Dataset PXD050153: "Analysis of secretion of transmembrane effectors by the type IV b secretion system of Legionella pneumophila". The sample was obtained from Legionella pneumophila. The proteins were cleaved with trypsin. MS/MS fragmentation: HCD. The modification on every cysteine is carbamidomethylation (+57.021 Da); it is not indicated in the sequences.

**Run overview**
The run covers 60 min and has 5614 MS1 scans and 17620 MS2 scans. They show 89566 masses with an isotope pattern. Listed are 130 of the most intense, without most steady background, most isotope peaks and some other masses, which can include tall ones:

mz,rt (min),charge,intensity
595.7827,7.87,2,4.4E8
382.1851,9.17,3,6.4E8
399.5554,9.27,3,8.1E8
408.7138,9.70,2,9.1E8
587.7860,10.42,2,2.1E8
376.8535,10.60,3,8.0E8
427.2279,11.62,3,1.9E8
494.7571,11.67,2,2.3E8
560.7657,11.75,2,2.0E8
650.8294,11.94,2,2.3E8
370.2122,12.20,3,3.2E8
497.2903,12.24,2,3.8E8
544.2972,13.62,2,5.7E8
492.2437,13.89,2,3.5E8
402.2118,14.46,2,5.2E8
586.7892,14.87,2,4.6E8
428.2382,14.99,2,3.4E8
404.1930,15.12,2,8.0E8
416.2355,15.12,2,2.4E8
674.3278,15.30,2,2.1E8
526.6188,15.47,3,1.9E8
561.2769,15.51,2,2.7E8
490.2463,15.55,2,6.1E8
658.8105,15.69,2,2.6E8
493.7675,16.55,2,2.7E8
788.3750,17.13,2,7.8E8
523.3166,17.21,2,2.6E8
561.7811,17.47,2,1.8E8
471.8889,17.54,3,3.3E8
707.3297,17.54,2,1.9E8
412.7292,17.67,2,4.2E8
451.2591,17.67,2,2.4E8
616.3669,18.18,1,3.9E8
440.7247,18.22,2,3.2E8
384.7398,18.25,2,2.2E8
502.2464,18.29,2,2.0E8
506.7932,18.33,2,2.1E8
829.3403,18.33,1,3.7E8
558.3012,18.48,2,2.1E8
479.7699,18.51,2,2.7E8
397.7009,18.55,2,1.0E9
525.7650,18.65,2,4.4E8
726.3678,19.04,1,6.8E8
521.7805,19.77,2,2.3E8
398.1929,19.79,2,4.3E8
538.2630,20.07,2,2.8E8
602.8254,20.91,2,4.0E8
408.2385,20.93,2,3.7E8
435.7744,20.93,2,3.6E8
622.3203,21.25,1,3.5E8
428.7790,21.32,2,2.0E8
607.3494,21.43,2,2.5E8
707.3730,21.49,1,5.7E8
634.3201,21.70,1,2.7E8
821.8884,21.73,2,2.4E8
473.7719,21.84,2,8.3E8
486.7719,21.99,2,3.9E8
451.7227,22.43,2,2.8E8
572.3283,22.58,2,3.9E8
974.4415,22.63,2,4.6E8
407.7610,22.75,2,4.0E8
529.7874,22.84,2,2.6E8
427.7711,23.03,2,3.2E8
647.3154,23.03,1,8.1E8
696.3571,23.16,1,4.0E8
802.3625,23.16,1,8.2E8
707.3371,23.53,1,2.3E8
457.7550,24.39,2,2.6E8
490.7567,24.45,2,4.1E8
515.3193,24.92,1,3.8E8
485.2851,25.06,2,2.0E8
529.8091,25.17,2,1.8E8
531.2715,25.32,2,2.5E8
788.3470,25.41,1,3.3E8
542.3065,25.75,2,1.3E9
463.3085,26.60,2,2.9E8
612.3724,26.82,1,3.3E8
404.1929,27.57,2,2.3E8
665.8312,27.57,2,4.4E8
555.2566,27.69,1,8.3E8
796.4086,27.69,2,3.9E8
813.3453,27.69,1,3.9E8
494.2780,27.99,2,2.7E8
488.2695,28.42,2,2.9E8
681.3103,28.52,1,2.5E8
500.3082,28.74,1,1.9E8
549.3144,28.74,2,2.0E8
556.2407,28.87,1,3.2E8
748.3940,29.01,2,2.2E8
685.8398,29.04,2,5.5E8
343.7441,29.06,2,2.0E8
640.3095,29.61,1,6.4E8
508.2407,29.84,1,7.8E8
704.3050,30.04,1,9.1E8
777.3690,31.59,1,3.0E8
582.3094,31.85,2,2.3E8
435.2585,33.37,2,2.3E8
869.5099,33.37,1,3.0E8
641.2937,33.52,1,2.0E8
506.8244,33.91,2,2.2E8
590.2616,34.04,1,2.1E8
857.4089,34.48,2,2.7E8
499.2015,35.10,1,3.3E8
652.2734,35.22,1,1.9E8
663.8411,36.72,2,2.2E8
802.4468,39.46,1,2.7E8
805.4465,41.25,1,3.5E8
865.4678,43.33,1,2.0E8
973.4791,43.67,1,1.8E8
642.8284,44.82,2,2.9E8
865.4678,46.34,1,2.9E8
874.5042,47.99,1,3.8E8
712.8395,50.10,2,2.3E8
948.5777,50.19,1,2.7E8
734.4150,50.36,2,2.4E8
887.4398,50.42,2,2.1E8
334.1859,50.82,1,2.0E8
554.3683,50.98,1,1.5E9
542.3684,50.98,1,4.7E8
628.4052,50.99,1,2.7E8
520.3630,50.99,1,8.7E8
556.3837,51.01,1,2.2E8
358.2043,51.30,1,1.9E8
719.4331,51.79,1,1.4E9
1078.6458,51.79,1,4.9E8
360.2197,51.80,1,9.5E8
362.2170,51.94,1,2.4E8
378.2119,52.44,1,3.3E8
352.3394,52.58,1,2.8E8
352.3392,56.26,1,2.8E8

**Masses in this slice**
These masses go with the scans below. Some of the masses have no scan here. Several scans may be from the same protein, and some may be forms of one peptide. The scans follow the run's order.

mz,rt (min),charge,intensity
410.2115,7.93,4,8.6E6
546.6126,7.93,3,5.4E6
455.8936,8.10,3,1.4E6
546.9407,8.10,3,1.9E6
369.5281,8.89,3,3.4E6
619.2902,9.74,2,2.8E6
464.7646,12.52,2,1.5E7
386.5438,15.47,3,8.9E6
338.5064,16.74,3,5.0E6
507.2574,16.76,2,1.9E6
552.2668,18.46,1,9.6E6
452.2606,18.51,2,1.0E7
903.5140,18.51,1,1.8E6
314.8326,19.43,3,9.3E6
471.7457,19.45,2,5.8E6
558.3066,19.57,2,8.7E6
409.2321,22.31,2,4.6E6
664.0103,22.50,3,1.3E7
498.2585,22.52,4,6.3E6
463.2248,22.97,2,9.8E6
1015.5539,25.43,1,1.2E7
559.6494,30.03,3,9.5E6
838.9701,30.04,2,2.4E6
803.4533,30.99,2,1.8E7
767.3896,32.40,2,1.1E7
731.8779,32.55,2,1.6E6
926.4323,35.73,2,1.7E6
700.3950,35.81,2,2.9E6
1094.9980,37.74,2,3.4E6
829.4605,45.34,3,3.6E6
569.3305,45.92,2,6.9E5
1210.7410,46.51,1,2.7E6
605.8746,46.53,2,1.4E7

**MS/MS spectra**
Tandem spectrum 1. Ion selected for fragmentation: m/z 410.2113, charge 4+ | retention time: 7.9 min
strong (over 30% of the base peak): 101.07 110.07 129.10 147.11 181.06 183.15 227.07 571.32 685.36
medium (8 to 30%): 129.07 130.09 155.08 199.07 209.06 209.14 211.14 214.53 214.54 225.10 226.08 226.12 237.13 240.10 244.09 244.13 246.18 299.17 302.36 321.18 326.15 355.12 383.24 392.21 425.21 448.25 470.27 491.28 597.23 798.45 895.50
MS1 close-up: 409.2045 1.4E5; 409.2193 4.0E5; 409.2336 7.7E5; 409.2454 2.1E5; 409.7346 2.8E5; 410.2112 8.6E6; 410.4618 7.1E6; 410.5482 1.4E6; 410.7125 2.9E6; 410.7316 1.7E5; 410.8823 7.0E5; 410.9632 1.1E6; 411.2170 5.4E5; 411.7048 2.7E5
Proposed sequence: QDQQDKPINTSHVK
Est. probability: 0.99
Not ruled out: none in contention
Assignments: 101.07 [a1]; 110.07 [H immonium]; 129.10 [y1-H2O]; 130.09 [y1-NH3]; 147.11 [y1]; 183.15 [int PI-CO]; 209.14 [int HV-CO]; 211.14 [int PI]; 225.10 [int SH]; 226.08 [b2-H2O]; 227.07 [b2-NH3]; 237.13 [int HV]; 244.09 [b2]; 244.13 [int DK]; 246.18 [y2]; 299.17 [y8+++]; 326.15 [int TSH]; 355.12 [b3-NH3]; 383.24 [y3]; 425.21 [int TSHV]; 448.25 [y8++]; 470.27 [y4]; 571.32 [y5]; 597.23 [b5-H2O]; 685.36 [y6]; 798.45 [y7]; 895.50 [y8]

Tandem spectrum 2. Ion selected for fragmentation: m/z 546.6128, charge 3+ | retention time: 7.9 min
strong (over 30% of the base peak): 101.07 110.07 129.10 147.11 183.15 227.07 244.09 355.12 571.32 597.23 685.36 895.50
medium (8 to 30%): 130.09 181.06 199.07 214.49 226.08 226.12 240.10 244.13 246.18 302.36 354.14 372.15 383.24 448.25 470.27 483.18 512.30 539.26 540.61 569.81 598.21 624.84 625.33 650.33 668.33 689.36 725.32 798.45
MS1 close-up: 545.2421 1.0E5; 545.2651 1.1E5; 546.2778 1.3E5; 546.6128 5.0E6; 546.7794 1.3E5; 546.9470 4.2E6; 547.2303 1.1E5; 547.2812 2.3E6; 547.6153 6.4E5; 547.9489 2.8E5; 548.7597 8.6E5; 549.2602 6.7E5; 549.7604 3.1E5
Same neutral mass as scan 1, in a different charge state and at about the same time. Shared peaks include scan 1's y2, y3, y4, y5, y6, y7, y8 and y8++.
Proposed sequence: QDQQDKPINTSHVK
Est. probability: 0.99
Not ruled out: none in contention
Assignments: 101.07 [a1]; 110.07 [H immonium]; 129.10 [y1-H2O]; 130.09 [y1-NH3]; 147.11 [y1]; 226.08 [b2-H2O]; 227.07 [b2-NH3]; 244.09 [b2]; 244.13 [int DK]; 246.18 [y2]; 354.14 [b3-H2O]; 355.12 [b3-NH3]; 372.15 [b3]; 383.24 [y3]; 448.25 [y8++]; 470.27 [y4]; 483.18 [b4-NH3]; 512.30 [y9++]; 540.61 [parent-H2O+++]; 569.81 [y10++]; 571.32 [y5]; 597.23 [b5-H2O]; 598.21 [b5-NH3]; 624.84 [y11-H2O++]; 625.33 [y11-NH3++]; 650.33 [int PINTSH]; 668.33 [y6-NH3]; 685.36 [y6]; 689.36 [y12-NH3++]; 725.32 [b6-H2O]; 798.45 [y7]; 895.50 [y8]

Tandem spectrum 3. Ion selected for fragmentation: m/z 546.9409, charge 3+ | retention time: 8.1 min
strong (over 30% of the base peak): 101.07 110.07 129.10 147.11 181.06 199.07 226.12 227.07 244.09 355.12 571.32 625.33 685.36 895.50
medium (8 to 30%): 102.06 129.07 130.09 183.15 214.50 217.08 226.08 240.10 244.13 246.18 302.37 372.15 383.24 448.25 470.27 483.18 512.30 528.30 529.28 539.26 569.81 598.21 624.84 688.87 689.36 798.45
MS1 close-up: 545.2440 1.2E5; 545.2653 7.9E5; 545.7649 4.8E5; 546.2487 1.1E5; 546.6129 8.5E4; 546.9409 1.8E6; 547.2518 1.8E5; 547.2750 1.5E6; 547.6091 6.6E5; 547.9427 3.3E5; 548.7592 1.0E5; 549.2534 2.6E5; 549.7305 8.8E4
Relative to scan 2, the neutral mass is about 0.98 Da heavier. Shared peaks include that scan's y4, y5, y6, y7, y8, y8++, y9++ and y10++.
Proposed sequence: QDQQ(+0.98)DKPINTSHVK
Est. probability: 0.85
Not ruled out: QDQ(+0.98)QDKPINTSHVK 0.10
Assignments, taking the likeliest candidate: 101.07 [a1]; 110.07 [H immonium]; 129.10 [y1-H2O]; 130.09 [y1-NH3]; 147.11 [y1]; 226.08 [b2-H2O]; 227.07 [b2-NH3]; 244.09 [b2]; 244.13 [int DK]; 246.18 [y2]; 355.12 [b3-NH3]; 372.15 [b3]; 383.24 [y3]; 448.25 [y8++]; 470.27 [y4]; 483.18 [b4-H2O]; 512.30 [y9++]; 569.81 [y10++]; 571.32 [y5]; 598.21 [b5-H2O]; 625.33 [y11-H2O++]; 685.36 [y6]; 689.36 [y12-H2O++]; 798.45 [y7]; 895.50 [y8]

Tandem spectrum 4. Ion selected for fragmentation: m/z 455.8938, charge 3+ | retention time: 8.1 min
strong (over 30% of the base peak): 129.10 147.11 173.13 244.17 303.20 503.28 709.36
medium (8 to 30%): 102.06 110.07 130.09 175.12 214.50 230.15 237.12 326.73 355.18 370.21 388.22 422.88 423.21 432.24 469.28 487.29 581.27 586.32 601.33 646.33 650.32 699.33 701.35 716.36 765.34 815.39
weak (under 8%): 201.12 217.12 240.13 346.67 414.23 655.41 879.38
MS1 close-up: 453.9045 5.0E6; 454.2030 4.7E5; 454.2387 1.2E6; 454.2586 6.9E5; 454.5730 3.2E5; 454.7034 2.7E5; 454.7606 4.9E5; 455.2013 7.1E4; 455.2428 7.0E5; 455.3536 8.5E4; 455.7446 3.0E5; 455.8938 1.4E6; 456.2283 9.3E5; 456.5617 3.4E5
Proposed sequence: KTGTVNDM(+15.99)AEGVK
Est. probability: 0.99
Not ruled out: none in contention
Assignments: 102.06 [E immonium]; 129.10 [y1-H2O]; 130.09 [y1-NH3]; 147.11 [y1]; 173.13 [int TV-CO]; 201.12 [int TV]; 230.15 [b2]; 303.20 [y3]; 370.21 [b4-H2O]; 388.22 [b4]; 414.23 [y4-H2O]; 432.24 [y4]; 469.28 [b5-H2O]; 487.29 [b5]; 503.28 [y5]; 586.32 [y6-CH4SO]; 601.33 [b6]; 650.32 [y6]; 699.33 [b7-NH3]; 701.35 [y7-CH4SO]; 716.36 [b7]; 765.34 [y7]; 815.39 [y8-CH4SO]; 879.38 [y8]

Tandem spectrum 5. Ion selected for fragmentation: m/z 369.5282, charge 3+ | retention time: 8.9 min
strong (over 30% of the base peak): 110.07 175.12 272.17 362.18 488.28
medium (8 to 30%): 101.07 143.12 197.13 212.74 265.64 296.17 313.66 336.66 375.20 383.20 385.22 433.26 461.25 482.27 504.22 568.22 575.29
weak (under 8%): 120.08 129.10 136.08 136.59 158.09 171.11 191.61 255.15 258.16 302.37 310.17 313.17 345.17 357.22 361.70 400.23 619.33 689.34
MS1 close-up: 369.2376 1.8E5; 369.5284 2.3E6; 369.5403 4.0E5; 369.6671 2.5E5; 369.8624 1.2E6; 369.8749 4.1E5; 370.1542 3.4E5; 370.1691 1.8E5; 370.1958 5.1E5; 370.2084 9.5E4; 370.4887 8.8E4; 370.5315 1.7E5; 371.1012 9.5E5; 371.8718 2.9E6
Proposed sequence: ELHVNNQPR
Est. probability: 0.65
Not ruled out: something else 0.35
Assignments: 101.07 [Q immonium]; 110.07 [H immonium]; 136.59 [y2++]; 158.09 [y1-NH3]; 175.12 [y1]; 255.15 [y2-NH3]; 272.17 [y2]; 345.17 [b6-H2O++]; 362.18 [b3-H2O]; 383.20 [y3-NH3]; 400.23 [y3]; 461.25 [b4-H2O]; 575.29 [b5-H2O]; 689.34 [b6-H2O]

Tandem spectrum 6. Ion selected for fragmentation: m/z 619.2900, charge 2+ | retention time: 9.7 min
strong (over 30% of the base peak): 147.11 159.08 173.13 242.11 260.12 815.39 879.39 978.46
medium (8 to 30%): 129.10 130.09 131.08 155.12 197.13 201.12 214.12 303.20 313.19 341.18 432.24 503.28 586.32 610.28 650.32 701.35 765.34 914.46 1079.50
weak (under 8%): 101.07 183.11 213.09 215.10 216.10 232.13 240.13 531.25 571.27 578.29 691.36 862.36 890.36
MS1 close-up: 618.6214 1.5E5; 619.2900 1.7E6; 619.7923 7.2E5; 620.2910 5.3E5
Compared with scan 4, the neutral mass is about 128.09 Da lighter. Shared peaks include scan 4's y1, y3, y4, y5, y6, y7 and y8. Shifted by that mass: that scan's b4 to 260.12 (b3 here).
Proposed sequence: TGTVNDM(+15.99)AEGVK
Est. probability: 0.99
Not ruled out: none in contention
Assignments: 129.10 [y1-H2O]; 130.09 [y1-NH3]; 131.08 [a2]; 147.11 [y1]; 159.08 [b2]; 173.13 [int TV-CO]; 183.11 [int TV-H2O]; 201.12 [int TV]; 214.12 [int VN]; 232.13 [a3]; 242.11 [b3-H2O]; 260.12 [b3]; 303.20 [y3]; 341.18 [b4-H2O]; 432.24 [y4]; 503.28 [y5]; 531.25 [y10-H2O++]; 586.32 [y6-CH4SO]; 610.28 [parent-H2O++]; 650.32 [y6]; 701.35 [y7-CH4SO]; 765.34 [y7]; 815.39 [y8-CH4SO]; 862.36 [y8-NH3]; 879.39 [y8]; 914.46 [y9-CH4SO]; 978.46 [y9]; 1079.50 [y10]

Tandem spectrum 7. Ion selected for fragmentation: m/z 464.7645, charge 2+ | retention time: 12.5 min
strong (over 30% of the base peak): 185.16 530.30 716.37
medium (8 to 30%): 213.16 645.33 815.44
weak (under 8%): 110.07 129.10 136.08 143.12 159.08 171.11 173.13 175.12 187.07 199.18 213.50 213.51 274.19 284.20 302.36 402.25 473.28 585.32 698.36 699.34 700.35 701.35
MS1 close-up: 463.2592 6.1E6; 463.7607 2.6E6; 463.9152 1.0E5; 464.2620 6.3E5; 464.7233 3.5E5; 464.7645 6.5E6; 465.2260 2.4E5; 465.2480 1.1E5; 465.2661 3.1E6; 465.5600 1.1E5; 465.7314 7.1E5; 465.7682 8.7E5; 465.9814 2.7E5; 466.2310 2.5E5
Proposed sequence: LVADGAQVR
Est. probability: 0.99
Not ruled out: none in contention
Assignments: 143.12 [int VA-CO]; 159.08 [int AD-CO]; 171.11 [int VA]; 175.12 [y1]; 185.16 [a2]; 187.07 [int AD]; 213.16 [b2]; 274.19 [y2]; 284.20 [b3]; 402.25 [y3]; 473.28 [y4]; 530.30 [y5]; 645.33 [y6]; 698.36 [y7-H2O]; 699.34 [y7-NH3]; 716.37 [y7]; 815.44 [y8]

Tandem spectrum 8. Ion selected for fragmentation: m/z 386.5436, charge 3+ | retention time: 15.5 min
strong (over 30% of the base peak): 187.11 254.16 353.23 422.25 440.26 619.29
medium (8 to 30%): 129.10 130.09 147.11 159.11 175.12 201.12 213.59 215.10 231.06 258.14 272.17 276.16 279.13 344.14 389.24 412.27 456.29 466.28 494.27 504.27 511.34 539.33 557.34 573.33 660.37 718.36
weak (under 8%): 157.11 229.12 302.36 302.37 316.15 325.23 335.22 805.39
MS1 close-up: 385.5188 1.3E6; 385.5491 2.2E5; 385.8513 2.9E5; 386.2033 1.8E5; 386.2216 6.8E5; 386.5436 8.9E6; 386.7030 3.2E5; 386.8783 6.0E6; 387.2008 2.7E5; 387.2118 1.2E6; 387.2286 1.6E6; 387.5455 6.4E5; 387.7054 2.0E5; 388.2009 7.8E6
Proposed sequence: RPVSVDDLEK
Est. probability: 0.99
Not ruled out: none in contention
Assignments: 129.10 [y1-H2O]; 130.09 [y1-NH3]; 147.11 [y1]; 159.11 [int VS-CO]; 187.11 [int VS]; 201.12 [int DL-CO]; 215.10 [int VD]; 229.12 [int DL]; 231.06 [int DD]; 254.16 [b2]; 258.14 [y2-H2O]; 276.16 [y2]; 325.23 [a3]; 335.22 [b3-H2O]; 344.14 [int DDL]; 353.23 [b3]; 389.24 [y3]; 412.27 [a4]; 422.25 [b4-H2O]; 440.26 [b4]; 504.27 [y4]; 511.34 [a5]; 539.33 [b5]; 619.29 [y5]; 718.36 [y6]; 805.39 [y7]

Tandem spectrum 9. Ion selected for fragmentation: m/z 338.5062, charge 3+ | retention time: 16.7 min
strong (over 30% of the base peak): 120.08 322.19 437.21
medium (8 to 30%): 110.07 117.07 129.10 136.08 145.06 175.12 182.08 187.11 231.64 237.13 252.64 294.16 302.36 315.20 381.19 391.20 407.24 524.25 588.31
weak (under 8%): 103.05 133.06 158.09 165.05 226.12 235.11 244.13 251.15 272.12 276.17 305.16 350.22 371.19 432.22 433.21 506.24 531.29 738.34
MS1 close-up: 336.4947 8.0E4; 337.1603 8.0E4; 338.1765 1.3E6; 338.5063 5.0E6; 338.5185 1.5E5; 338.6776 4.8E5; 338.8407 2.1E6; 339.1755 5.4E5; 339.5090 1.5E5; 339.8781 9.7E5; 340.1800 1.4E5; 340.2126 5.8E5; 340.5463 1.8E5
Proposed sequence: FKDVSDFR
Est. probability: 0.99
Not ruled out: none in contention
Assignments: 120.08 [F immonium]; 158.09 [y1-NH3]; 175.12 [y1]; 187.11 [int VS]; 244.13 [int KD]; 276.17 [b2]; 305.16 [y2-NH3]; 322.19 [y2]; 391.20 [b3]; 437.21 [y3]; 506.24 [y4-H2O]; 524.25 [y4]; 738.34 [y6]

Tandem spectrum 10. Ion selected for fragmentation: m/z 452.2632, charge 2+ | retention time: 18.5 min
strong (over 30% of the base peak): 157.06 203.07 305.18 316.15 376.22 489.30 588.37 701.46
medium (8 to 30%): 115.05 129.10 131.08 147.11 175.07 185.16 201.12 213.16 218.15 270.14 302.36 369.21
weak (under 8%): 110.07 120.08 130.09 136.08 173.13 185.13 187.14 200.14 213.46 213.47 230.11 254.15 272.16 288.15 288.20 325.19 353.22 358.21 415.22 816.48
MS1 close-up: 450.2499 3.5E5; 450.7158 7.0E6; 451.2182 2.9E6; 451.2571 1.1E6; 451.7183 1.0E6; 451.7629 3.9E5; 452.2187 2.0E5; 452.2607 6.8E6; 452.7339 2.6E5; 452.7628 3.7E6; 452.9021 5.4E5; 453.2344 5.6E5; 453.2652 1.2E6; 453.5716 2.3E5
Proposed sequence: SDLVLASAK
Est. probability: 0.99
Not ruled out: none in contention
Assignments: 129.10 [y1-H2O]; 130.09 [y1-NH3]; 147.11 [y1]; 175.07 [a2]; 185.13 [int LA]; 185.16 [int LV-CO]; 200.14 [y2-H2O]; 201.12 [y2-NH3]; 203.07 [b2]; 213.16 [int LV]; 218.15 [y2]; 230.11 [int ASA]; 254.15 [int LAS-H2O]; 272.16 [int LAS]; 288.15 [a3]; 305.18 [y3]; 316.15 [b3]; 358.21 [y4-H2O]; 376.22 [y4]; 415.22 [b4]; 489.30 [y5]; 588.37 [y6]; 701.46 [y7]; 816.48 [y8]

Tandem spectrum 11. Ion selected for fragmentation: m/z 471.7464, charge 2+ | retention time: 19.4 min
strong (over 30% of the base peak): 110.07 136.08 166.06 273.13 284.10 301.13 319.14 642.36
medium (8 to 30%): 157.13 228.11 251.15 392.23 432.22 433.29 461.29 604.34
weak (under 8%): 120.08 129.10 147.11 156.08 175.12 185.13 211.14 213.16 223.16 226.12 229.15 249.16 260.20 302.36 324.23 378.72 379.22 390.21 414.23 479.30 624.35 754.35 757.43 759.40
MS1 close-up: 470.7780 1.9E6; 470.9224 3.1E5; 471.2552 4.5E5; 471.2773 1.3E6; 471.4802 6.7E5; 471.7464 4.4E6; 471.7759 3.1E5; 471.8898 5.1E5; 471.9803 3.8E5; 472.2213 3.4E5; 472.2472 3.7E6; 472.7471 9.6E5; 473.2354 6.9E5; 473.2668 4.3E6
Proposed sequence: YHPILHY
Est. probability: 0.90
Not ruled out: none in contention
Assignments: 110.07 [H immonium]; 136.08 [Y immonium]; 211.14 [int PI]; 223.16 [int LH-CO]; 251.15 [int LH]; 273.13 [a2]; 301.13 [b2]; 319.14 [y2]; 324.23 [int PIL]; 390.21 [y6++]; 432.22 [y3]; 461.29 [int HPIL]; 624.35 [b5]; 642.36 [y5]

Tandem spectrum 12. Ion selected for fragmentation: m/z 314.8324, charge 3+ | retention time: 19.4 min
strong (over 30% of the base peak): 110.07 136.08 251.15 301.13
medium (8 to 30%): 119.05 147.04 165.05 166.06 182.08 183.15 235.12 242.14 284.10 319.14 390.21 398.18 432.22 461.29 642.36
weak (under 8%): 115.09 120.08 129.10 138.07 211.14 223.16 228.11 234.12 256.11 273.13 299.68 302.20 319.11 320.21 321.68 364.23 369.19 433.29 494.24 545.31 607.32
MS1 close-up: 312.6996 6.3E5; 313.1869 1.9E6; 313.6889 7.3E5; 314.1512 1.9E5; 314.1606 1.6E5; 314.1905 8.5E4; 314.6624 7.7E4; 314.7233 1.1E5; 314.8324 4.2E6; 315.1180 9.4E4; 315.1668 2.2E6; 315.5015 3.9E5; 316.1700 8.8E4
The same neutral mass as scan 11, at another charge and at about the same time. The peaks in common include that scan's b2, y2, y3, y5 and y6++.
Proposed sequence: YHPILHY
Est. probability: 0.99
Not ruled out: none in contention
Assignments: 110.07 [H immonium]; 136.08 [Y immonium]; 182.08 [y1]; 183.15 [int PI-CO]; 211.14 [int PI]; 223.16 [int LH-CO]; 235.12 [int HP]; 251.15 [int LH]; 273.13 [a2]; 301.13 [b2]; 319.14 [y2]; 321.68 [y5++]; 364.23 [int ILH]; 390.21 [y6++]; 398.18 [b3]; 432.22 [y3]; 461.29 [int HPIL]; 545.31 [y4]; 642.36 [y5]

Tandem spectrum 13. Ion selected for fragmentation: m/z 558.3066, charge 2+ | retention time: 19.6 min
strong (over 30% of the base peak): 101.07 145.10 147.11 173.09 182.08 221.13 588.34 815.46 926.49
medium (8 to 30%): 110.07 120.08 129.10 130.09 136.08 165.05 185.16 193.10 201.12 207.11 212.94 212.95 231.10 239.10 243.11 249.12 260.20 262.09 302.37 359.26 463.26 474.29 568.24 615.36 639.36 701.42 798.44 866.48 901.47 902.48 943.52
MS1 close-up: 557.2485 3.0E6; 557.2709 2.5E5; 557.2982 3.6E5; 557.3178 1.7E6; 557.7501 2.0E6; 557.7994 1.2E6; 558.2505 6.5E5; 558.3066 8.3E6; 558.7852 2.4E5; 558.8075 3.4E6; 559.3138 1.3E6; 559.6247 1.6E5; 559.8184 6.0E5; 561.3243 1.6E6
Proposed sequence: TAQNLNDVIK
Est. probability: 0.99
Not ruled out: none in contention
Assignments: 101.07 [Q immonium]; 129.10 [y1-H2O]; 130.09 [y1-NH3]; 145.10 [a2]; 147.11 [y1]; 173.09 [b2]; 243.11 [int QN]; 260.20 [y2]; 359.26 [y3]; 463.26 [y8-H2O++]; 474.29 [y4]; 588.34 [y5]; 701.42 [y6]; 798.44 [y7-NH3]; 815.46 [y7]; 926.49 [y8-NH3]; 943.52 [y8]

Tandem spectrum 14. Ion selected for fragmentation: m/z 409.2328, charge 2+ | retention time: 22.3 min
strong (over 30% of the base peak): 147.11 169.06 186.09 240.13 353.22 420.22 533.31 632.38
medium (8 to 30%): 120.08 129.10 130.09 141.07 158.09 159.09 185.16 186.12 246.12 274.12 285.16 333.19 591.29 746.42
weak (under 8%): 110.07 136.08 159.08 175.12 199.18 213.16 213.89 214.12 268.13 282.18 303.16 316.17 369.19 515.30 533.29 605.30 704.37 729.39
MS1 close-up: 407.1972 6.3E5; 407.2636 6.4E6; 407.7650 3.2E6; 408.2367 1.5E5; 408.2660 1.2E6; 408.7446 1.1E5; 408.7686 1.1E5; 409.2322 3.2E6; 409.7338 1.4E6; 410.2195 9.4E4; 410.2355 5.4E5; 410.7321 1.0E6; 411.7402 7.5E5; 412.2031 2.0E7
Proposed sequence: ANVISWK
Est. probability: 0.99
Not ruled out: none in contention
Assignments: 129.10 [y1-H2O]; 130.09 [y1-NH3]; 147.11 [y1]; 158.09 [a2]; 159.09 [W immonium]; 169.06 [b2-NH3]; 185.16 [int VI-CO]; 186.09 [b2]; 186.12 [int NV-CO]; 213.16 [int VI]; 214.12 [int NV]; 246.12 [int SW-CO]; 268.13 [b3-NH3]; 274.12 [int SW]; 285.16 [b3]; 316.17 [y2-NH3]; 333.19 [y2]; 420.22 [y3]; 515.30 [y4-H2O]; 533.31 [y4]; 632.38 [y5]; 729.39 [y6-NH3]; 746.42 [y6]

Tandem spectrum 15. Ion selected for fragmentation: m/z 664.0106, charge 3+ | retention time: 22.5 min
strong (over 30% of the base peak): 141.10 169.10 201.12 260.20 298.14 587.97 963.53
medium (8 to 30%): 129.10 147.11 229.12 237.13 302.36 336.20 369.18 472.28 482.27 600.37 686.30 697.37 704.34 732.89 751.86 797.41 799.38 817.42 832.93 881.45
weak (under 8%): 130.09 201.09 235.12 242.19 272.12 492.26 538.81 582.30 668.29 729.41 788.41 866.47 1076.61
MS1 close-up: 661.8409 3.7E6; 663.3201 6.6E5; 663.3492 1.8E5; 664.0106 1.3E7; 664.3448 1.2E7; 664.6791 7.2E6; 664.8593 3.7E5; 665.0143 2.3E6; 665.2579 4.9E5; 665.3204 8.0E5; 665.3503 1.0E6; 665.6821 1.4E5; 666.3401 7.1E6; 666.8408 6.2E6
Proposed sequence: DIPAEASTEIPHEKPDIK
Est. probability: 0.99
Not ruled out: none in contention
Assignments: 129.10 [y1-H2O]; 130.09 [y1-NH3]; 141.10 [int PA-CO]; 147.11 [y1]; 169.10 [int PA]; 201.09 [int AE]; 201.12 [a2]; 229.12 [b2]; 235.12 [int PH]; 242.19 [y2-H2O]; 260.20 [y2]; 272.12 [int AEA]; 298.14 [int PAE]; 369.18 [int PAEA]; 472.28 [y4]; 482.27 [y8++]; 492.26 [int PHEK]; 538.81 [y9++]; 587.97 [y16+++]; 600.37 [y5]; 697.37 [y12++]; 704.34 [int PHEKPD]; 729.41 [y6]; 732.89 [y13++]; 788.41 [y14-H2O++]; 797.41 [y14++]; 832.93 [y15++]; 866.47 [y7]; 881.45 [y16++]; 963.53 [y8]; 1076.61 [y9]

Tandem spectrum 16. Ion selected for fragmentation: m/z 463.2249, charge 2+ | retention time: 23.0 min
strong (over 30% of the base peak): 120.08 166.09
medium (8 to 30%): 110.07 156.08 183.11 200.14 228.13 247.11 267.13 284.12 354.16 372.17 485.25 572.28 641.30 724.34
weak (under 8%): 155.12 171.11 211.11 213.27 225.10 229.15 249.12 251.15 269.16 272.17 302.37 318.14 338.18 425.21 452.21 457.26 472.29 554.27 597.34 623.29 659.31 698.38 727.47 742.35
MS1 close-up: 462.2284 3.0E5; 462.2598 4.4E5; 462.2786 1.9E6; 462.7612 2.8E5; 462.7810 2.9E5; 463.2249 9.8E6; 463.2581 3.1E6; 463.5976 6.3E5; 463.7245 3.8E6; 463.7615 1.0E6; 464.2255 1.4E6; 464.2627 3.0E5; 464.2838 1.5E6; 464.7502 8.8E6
Proposed sequence: FSHISSTF
Est. probability: 0.99
Not ruled out: none in contention
Assignments: 110.07 [H immonium]; 120.08 [F immonium]; 166.09 [y1]; 225.10 [int SH]; 249.12 [y2-H2O]; 251.15 [int HI]; 267.13 [y2]; 338.18 [int SHI]; 354.16 [b3-H2O]; 372.17 [b3]; 425.21 [int SHIS]; 457.26 [a4]; 485.25 [b4]; 572.28 [b5]; 641.30 [b6-H2O]; 659.31 [b6]; 742.35 [b7-H2O]

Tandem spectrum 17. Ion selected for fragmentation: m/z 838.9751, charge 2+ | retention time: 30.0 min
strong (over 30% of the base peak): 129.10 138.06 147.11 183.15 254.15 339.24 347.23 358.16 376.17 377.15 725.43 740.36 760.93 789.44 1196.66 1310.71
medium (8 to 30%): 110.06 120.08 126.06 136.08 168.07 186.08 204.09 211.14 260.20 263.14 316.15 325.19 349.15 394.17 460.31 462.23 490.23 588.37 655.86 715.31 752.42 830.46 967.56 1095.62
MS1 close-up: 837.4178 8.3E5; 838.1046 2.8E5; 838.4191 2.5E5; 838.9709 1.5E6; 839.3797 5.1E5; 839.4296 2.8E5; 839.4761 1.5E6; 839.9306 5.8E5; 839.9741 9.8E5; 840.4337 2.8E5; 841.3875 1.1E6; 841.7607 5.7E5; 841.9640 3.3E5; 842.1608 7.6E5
Proposed sequence: VGPINTQELHQLSIK
Est. probability: 0.90
Not ruled out: none in contention
Assignments: 129.10 [a2]; 147.11 [y1]; 183.15 [int PI-CO]; 211.14 [int PI]; 254.15 [b3]; 260.20 [y2]; 325.19 [int PIN]; 347.23 [y3]; 460.31 [y4]; 588.37 [y5]; 655.86 [y11++]; 725.43 [y6]; 752.42 [y13-NH3++]; 760.93 [y13++]; 789.44 [y14++]; 830.46 [parent-NH3++]; 967.56 [y8]; 1095.62 [y9]; 1196.66 [y10]; 1310.71 [y11]

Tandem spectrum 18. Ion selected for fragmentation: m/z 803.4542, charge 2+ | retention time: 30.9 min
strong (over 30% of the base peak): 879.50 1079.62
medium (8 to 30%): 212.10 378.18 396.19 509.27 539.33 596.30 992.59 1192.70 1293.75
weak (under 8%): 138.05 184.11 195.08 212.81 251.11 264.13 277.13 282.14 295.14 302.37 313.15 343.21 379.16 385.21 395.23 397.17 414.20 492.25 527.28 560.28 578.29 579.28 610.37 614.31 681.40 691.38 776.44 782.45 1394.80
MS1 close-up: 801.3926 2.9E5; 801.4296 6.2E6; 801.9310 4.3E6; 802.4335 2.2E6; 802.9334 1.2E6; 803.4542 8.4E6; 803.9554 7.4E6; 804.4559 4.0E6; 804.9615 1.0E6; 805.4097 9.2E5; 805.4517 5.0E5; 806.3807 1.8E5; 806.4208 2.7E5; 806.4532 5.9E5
Proposed sequence: NPTTISLPTAAPVPAR
Est. probability: 0.99
Not ruled out: none in contention
Assignments: 184.11 [a2]; 195.08 [b2-NH3]; 212.10 [b2]; 295.14 [b3-H2O]; 313.15 [b3]; 343.21 [y3]; 396.19 [b4-H2O]; 397.17 [b4-NH3]; 414.20 [b4]; 509.27 [b5-H2O]; 527.28 [b5]; 539.33 [y5]; 596.30 [b6-H2O]; 610.37 [y6]; 614.31 [b6]; 681.40 [y7]; 782.45 [y8]; 879.50 [y9]; 992.59 [y10]; 1079.62 [y11]; 1192.70 [y12]; 1293.75 [y13]; 1394.80 [y14]

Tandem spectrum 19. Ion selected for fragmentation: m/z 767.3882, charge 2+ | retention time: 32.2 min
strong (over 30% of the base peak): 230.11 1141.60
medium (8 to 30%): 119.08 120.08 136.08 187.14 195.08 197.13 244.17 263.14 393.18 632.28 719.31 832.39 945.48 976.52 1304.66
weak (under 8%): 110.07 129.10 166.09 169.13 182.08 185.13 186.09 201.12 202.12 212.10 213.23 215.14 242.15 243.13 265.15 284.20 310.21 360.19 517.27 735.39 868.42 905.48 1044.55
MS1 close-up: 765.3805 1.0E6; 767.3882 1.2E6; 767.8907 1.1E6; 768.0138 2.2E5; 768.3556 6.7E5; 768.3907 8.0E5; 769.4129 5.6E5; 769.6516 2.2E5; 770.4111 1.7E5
Proposed sequence: TQYPVIISHSGNAF
Est. probability: 0.99
Not ruled out: none in contention
Assignments: 110.07 [H immonium]; 120.08 [F immonium]; 136.08 [Y immonium]; 166.09 [y1]; 169.13 [int PV-CO]; 186.09 [int NA]; 197.13 [int PV]; 201.12 [int IS]; 202.12 [a2]; 212.10 [b2-H2O]; 230.11 [b2]; 310.21 [int PVI]; 360.19 [int YPV]; 393.18 [b3]; 632.28 [y6]; 719.31 [y7]; 832.39 [y8]; 945.48 [y9]; 1044.55 [y10]; 1141.60 [y11]; 1304.66 [y12]

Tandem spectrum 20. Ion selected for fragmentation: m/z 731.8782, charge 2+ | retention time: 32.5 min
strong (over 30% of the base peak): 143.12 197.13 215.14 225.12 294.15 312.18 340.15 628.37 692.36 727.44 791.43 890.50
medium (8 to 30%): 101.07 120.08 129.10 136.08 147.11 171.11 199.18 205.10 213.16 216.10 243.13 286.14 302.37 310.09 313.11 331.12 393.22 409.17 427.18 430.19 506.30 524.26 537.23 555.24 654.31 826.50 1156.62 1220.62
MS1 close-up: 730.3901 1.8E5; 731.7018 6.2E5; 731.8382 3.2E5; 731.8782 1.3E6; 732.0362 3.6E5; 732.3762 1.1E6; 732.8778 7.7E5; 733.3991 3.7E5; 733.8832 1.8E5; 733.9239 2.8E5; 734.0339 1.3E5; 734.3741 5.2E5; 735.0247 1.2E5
Proposed sequence: EIDSQVVGELVM(+15.99)K
Est. probability: 0.99
Not ruled out: none in contention
Assignments: 101.07 [Q immonium]; 129.10 [y1-H2O]; 147.11 [y1]; 213.16 [int LV]; 215.14 [a2]; 216.10 [int SQ]; 225.12 [b2-H2O]; 243.13 [b2]; 286.14 [int VGE]; 294.15 [y2]; 313.11 [int DSQ-H2O]; 331.12 [int DSQ]; 340.15 [b3-H2O]; 393.22 [y3]; 427.18 [b4-H2O]; 430.19 [int DSQV]; 506.30 [y4]; 555.24 [b5-H2O]; 628.37 [y6-CH4SO]; 654.31 [b6-H2O]; 692.36 [y6]; 727.44 [y7-CH4SO]; 791.43 [y7]; 826.50 [y8-CH4SO]; 890.50 [y8]; 1156.62 [y11-CH4SO]; 1220.62 [y11]

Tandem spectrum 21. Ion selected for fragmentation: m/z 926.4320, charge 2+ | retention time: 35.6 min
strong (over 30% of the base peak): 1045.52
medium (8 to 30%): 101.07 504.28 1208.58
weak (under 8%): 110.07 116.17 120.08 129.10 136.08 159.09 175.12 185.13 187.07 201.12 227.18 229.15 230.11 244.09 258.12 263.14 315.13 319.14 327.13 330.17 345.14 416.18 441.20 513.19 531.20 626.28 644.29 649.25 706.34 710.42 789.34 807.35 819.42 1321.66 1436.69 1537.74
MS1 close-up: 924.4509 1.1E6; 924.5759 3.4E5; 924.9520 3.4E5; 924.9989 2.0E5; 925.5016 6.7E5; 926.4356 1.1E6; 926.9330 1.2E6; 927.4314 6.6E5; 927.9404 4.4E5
Proposed sequence: ADQTDLYPELSDELSR
Est. probability: 0.99
Not ruled out: none in contention
Assignments: 101.07 [Q immonium]; 136.08 [Y immonium]; 175.12 [y1]; 187.07 [b2]; 201.12 [int LS]; 230.11 [int QT]; 244.09 [int DQ]; 315.13 [b3]; 327.13 [int DQT-H2O]; 330.17 [int TDL]; 345.14 [int DQT]; 416.18 [b4]; 504.28 [y4]; 513.19 [b5-H2O]; 531.20 [b5]; 626.28 [b6-H2O]; 644.29 [b6]; 706.34 [y6]; 789.34 [b7-H2O]; 807.35 [b7]; 819.42 [y7]; 1045.52 [y9]; 1208.58 [y10]; 1321.66 [y11]; 1436.69 [y12]; 1537.74 [y13]

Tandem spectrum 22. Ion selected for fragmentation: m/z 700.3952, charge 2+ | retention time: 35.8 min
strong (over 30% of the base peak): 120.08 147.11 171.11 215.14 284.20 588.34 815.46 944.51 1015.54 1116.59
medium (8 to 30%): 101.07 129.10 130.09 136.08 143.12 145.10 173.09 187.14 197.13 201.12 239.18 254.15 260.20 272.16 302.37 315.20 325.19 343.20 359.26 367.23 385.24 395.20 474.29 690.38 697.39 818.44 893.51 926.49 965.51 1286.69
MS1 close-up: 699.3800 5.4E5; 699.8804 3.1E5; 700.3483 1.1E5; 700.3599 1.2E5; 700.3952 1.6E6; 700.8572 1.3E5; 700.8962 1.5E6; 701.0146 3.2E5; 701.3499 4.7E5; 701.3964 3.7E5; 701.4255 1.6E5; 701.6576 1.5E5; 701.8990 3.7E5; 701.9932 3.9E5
Compared with scan 13, the neutral mass is about 284.18 Da heavier. The peaks in common include scan 13's y1, y2, y3, y4, y5 and y7.
Proposed sequence: LGLTAQ(+0.98)NLNDVIK
Est. probability: 0.99
Not ruled out: none in contention
Assignments: 129.10 [y1-H2O]; 130.09 [y1-NH3]; 143.12 [a2]; 145.10 [int TA-CO]; 147.11 [y1]; 171.11 [b2]; 173.09 [int TA]; 187.14 [int LT-CO]; 197.13 [int LT-H2O]; 215.14 [int LT]; 254.15 [int GLT-H2O]; 260.20 [y2]; 272.16 [int GLT]; 284.20 [b3]; 343.20 [int GLTA]; 359.26 [y3]; 367.23 [b4-H2O]; 385.24 [b4]; 474.29 [y4]; 588.34 [y5]; 815.46 [y7]; 926.49 [b9]; 944.51 [y8]; 1015.54 [y9]; 1116.59 [y10]; 1286.69 [y12]

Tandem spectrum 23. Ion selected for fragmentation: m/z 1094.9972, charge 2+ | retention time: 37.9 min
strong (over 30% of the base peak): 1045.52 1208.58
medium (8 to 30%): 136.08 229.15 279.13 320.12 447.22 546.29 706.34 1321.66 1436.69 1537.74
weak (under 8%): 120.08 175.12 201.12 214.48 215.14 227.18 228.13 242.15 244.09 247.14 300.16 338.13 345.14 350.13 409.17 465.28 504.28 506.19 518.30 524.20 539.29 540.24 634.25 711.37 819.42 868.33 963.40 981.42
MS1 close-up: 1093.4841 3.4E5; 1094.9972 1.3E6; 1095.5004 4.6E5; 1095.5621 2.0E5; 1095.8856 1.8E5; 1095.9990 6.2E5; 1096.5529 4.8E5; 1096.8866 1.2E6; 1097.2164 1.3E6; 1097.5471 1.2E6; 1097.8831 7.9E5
Relative to scan 21, this peptide measures about 337.13 Da heavier. Shared peaks include that scan's y4, y6, y7, y9, y10, y11, y12 and y13. Moved by the same mass: that scan's b2 to 524.20 (b5 here), b5 to 868.33 (b8 here), b6 to 981.42 (b9 here).
Proposed sequence: SSYADQTDLYPELSDELSR
Est. probability: 0.99
Not ruled out: none in contention
Assignments: 136.08 [Y immonium]; 175.12 [y1]; 201.12 [int LS]; 244.09 [int DQ]; 320.12 [b3-H2O]; 338.13 [b3]; 345.14 [int DQT]; 350.13 [int YAD]; 409.17 [b4]; 504.28 [y4]; 506.19 [b5-H2O]; 524.20 [b5]; 634.25 [b6-H2O]; 706.34 [y6]; 819.42 [y7]; 868.33 [b8]; 963.40 [b9-H2O]; 981.42 [b9]; 1045.52 [y9]; 1208.58 [y10]; 1321.66 [y11]; 1436.69 [y12]; 1537.74 [y13]

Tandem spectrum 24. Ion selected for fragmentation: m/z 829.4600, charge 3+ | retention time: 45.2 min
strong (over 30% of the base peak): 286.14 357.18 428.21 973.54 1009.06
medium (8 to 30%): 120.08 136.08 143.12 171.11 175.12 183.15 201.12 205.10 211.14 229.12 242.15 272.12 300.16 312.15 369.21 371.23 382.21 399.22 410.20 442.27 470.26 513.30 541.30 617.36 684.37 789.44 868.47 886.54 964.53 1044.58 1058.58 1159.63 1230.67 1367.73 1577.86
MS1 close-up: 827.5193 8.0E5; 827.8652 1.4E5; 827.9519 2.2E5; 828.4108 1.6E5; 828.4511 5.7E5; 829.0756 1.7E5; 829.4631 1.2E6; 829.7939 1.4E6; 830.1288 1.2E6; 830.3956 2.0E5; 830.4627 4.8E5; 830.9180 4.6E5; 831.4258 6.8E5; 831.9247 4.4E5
Proposed sequence: GIDLAAPIGTPIHATGDGVITIIDR
Est. probability: 0.99
Not ruled out: none in contention
Assignments: 143.12 [a2]; 171.11 [b2]; 175.12 [y1]; 183.15 [int PI-CO]; 201.12 [int ID-CO]; 211.14 [int PI]; 229.12 [int ID]; 272.12 [int DGV]; 286.14 [b3]; 300.16 [int DLA]; 369.21 [int PIGT]; 371.23 [a4]; 399.22 [b4]; 442.27 [a5]; 470.26 [b5]; 513.30 [a6]; 541.30 [b6]; 617.36 [y5]; 684.37 [y13++]; 789.44 [y15++]; 868.47 [y17++]; 886.54 [y8]; 964.53 [y19-H2O++]; 973.54 [y19++]; 1009.06 [y20++]; 1044.58 [y21++]; 1058.58 [y10]; 1159.63 [y11]; 1230.67 [y12]; 1367.73 [y13]; 1577.86 [y15]

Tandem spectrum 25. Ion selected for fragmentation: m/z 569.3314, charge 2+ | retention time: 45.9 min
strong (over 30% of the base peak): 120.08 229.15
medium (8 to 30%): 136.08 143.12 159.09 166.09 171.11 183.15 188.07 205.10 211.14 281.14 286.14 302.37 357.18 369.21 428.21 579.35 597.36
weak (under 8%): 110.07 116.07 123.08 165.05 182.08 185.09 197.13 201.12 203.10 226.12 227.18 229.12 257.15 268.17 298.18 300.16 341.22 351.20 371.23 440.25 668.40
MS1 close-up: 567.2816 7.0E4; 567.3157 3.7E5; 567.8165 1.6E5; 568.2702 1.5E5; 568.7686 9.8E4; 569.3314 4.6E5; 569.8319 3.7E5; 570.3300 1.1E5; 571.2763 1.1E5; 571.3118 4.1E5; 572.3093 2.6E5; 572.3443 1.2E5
Compared with scan 24, the neutral mass is about 1348.71 Da lighter. Recurring here: scan 24's b2 and b3. Moved by the same mass: scan 24's y15 to 229.15 (y2 here).
Proposed sequence: GIDLAAPIGTPI
Est. probability: 0.85
Not ruled out: something else 0.15
Assignments: 143.12 [a2]; 171.11 [b2]; 201.12 [int ID-CO]; 211.14 [y2-H2O]; 229.12 [int ID]; 229.15 [y2]; 268.17 [int PIG]; 286.14 [b3]; 300.16 [int DLA]; 369.21 [y4-H2O]; 579.35 [y6-H2O]; 597.36 [y6]; 668.40 [y7]

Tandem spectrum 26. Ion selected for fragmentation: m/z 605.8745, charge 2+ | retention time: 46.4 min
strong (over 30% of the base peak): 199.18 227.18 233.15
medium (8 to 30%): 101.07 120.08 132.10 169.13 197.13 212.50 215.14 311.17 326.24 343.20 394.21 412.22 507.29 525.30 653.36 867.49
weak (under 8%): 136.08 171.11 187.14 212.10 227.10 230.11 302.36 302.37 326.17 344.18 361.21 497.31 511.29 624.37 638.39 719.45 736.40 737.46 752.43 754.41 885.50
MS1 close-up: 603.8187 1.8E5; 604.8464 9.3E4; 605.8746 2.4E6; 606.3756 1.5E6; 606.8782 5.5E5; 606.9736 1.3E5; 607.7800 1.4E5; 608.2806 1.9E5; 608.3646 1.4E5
Proposed sequence: LIVPVNTIQTL
Est. probability: 0.99
Not ruled out: none in contention
Assignments: 101.07 [Q immonium]; 132.10 [y1]; 169.13 [int VP-CO]; 197.13 [int VP]; 199.18 [a2]; 212.10 [int QT-H2O]; 215.14 [y2-H2O]; 227.18 [b2]; 230.11 [int QT]; 233.15 [y2]; 311.17 [int PVN]; 326.24 [b3]; 343.20 [y3-H2O]; 344.18 [y3-NH3]; 361.21 [y3]; 412.22 [int PVNT]; 525.30 [int PVNTI]; 653.36 [int PVNTIQ]; 719.45 [b7-H2O]; 737.46 [b7]; 867.49 [y8-H2O]; 885.50 [y8]

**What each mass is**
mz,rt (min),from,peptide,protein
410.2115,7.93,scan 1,QDQQDKPINTSHVK,"Peptidase, M23/M37 family (A0A378K3E8)"
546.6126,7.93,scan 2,QDQQDKPINTSHVK,"Peptidase, M23/M37 family (A0A378K3E8)"
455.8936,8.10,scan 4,KTGTVNDM(+15.99)AEGVK,Alpha/beta hydrolase (A0AAN5T9Y3)
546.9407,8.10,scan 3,QDQQ(+0.98)DKPINTSHVK (site uncertain),"Peptidase, M23/M37 family (A0A378K3E8)"
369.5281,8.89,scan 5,ELHVNNQPR (uncertain),"Peptidase, M23/M37 family (A0A378K3E8), if the peptide is right"
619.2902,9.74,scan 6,TGTVNDM(+15.99)AEGVK,Alpha/beta hydrolase (A0AAN5T9Y3)
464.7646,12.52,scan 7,LVADGAQVR,nrdR
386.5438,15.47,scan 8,RPVSVDDLEK,nrdR
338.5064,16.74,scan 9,FKDVSDFR,nrdR
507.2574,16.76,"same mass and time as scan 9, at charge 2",FKDVSDFR,nrdR
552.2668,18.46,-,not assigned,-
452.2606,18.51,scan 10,SDLVLASAK,Outer membrane beta-barrel protein (A0AAN5PDM5)
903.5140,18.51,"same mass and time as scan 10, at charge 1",SDLVLASAK,Outer membrane beta-barrel protein (A0AAN5PDM5)
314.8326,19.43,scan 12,YHPILHY,"Peptidase, M23/M37 family (A0A378K3E8)"
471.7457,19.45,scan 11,YHPILHY,"Peptidase, M23/M37 family (A0A378K3E8)"
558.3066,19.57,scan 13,TAQNLNDVIK,"Peptidase, M23/M37 family (A0A378K3E8)"
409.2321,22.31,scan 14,ANVISWK,Outer membrane beta-barrel protein (A0AAN5PDM5)
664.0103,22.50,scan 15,DIPAEASTEIPHEKPDIK,"Peptidase, M23/M37 family (A0A378K3E8)"
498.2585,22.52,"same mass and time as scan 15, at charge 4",DIPAEASTEIPHEKPDIK,"Peptidase, M23/M37 family (A0A378K3E8)"
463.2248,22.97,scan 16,FSHISSTF,"Peptidase, M23/M37 family (A0A378K3E8)"
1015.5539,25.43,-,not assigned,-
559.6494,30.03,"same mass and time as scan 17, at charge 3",VGPINTQELHQLSIK,Outer membrane beta-barrel protein (A0AAN5PDM5)
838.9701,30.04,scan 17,VGPINTQELHQLSIK,Outer membrane beta-barrel protein (A0AAN5PDM5)
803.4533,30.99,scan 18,NPTTISLPTAAPVPAR,"Peptidase, M23/M37 family (A0A378K3E8)"
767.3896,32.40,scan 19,TQYPVIISHSGNAF,Outer membrane beta-barrel protein (A0AAN5PDM5)
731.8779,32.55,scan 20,EIDSQVVGELVM(+15.99)K,nrdR
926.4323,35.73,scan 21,ADQTDLYPELSDELSR,"Peptidase, M23/M37 family (A0A378K3E8)"
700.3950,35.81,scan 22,LGLTAQ(+0.98)NLNDVIK,"Peptidase, M23/M37 family (A0A378K3E8)"
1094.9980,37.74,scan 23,SSYADQTDLYPELSDELSR,"Peptidase, M23/M37 family (A0A378K3E8)"
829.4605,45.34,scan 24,GIDLAAPIGTPIHATGDGVITIIDR,"Peptidase, M23/M37 family (A0A378K3E8)"
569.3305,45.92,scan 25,GIDLAAPIGTPI,"Peptidase, M23/M37 family (A0A378K3E8)"
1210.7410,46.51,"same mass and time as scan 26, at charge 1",LIVPVNTIQTL,"Peptidase, M23/M37 family (A0A378K3E8)"
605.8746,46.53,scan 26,LIVPVNTIQTL,"Peptidase, M23/M37 family (A0A378K3E8)"

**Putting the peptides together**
- Scans 1, 2, 3, 11, 12, 13, 15, 16, 18, 21, 22, 23, 24, 25 and 26: 12 peptides of Peptidase, M23/M37 family (NCTC12000_00705, A0A378K3E8). These scans cover residues 44-80, 90-103, 126-138, 167-177, 311-318, 323-329, 335-359 and 427-442 of its 477 residues. Scan 5 may belong here too.
- Scans 4 and 6: 2 peptides of Alpha/beta hydrolase (JBK99_04670, A0AAN5T9Y3). These scans cover residues 224-236 of its 311 residues.
- Scans 7, 8, 9 and 20: 4 peptides of Transcriptional repressor NrdR (nrdR, Q5ZXK5). These scans cover residues 18-26, 77-86, 102-114 and 134-141 of its 155 residues.
- Scans 10, 14, 17 and 19: 4 peptides of Outer membrane beta-barrel protein (JBJ86_02020, A0AAN5PDM5). These scans cover residues 85-98, 102-116 and 266-281 of its 389 residues.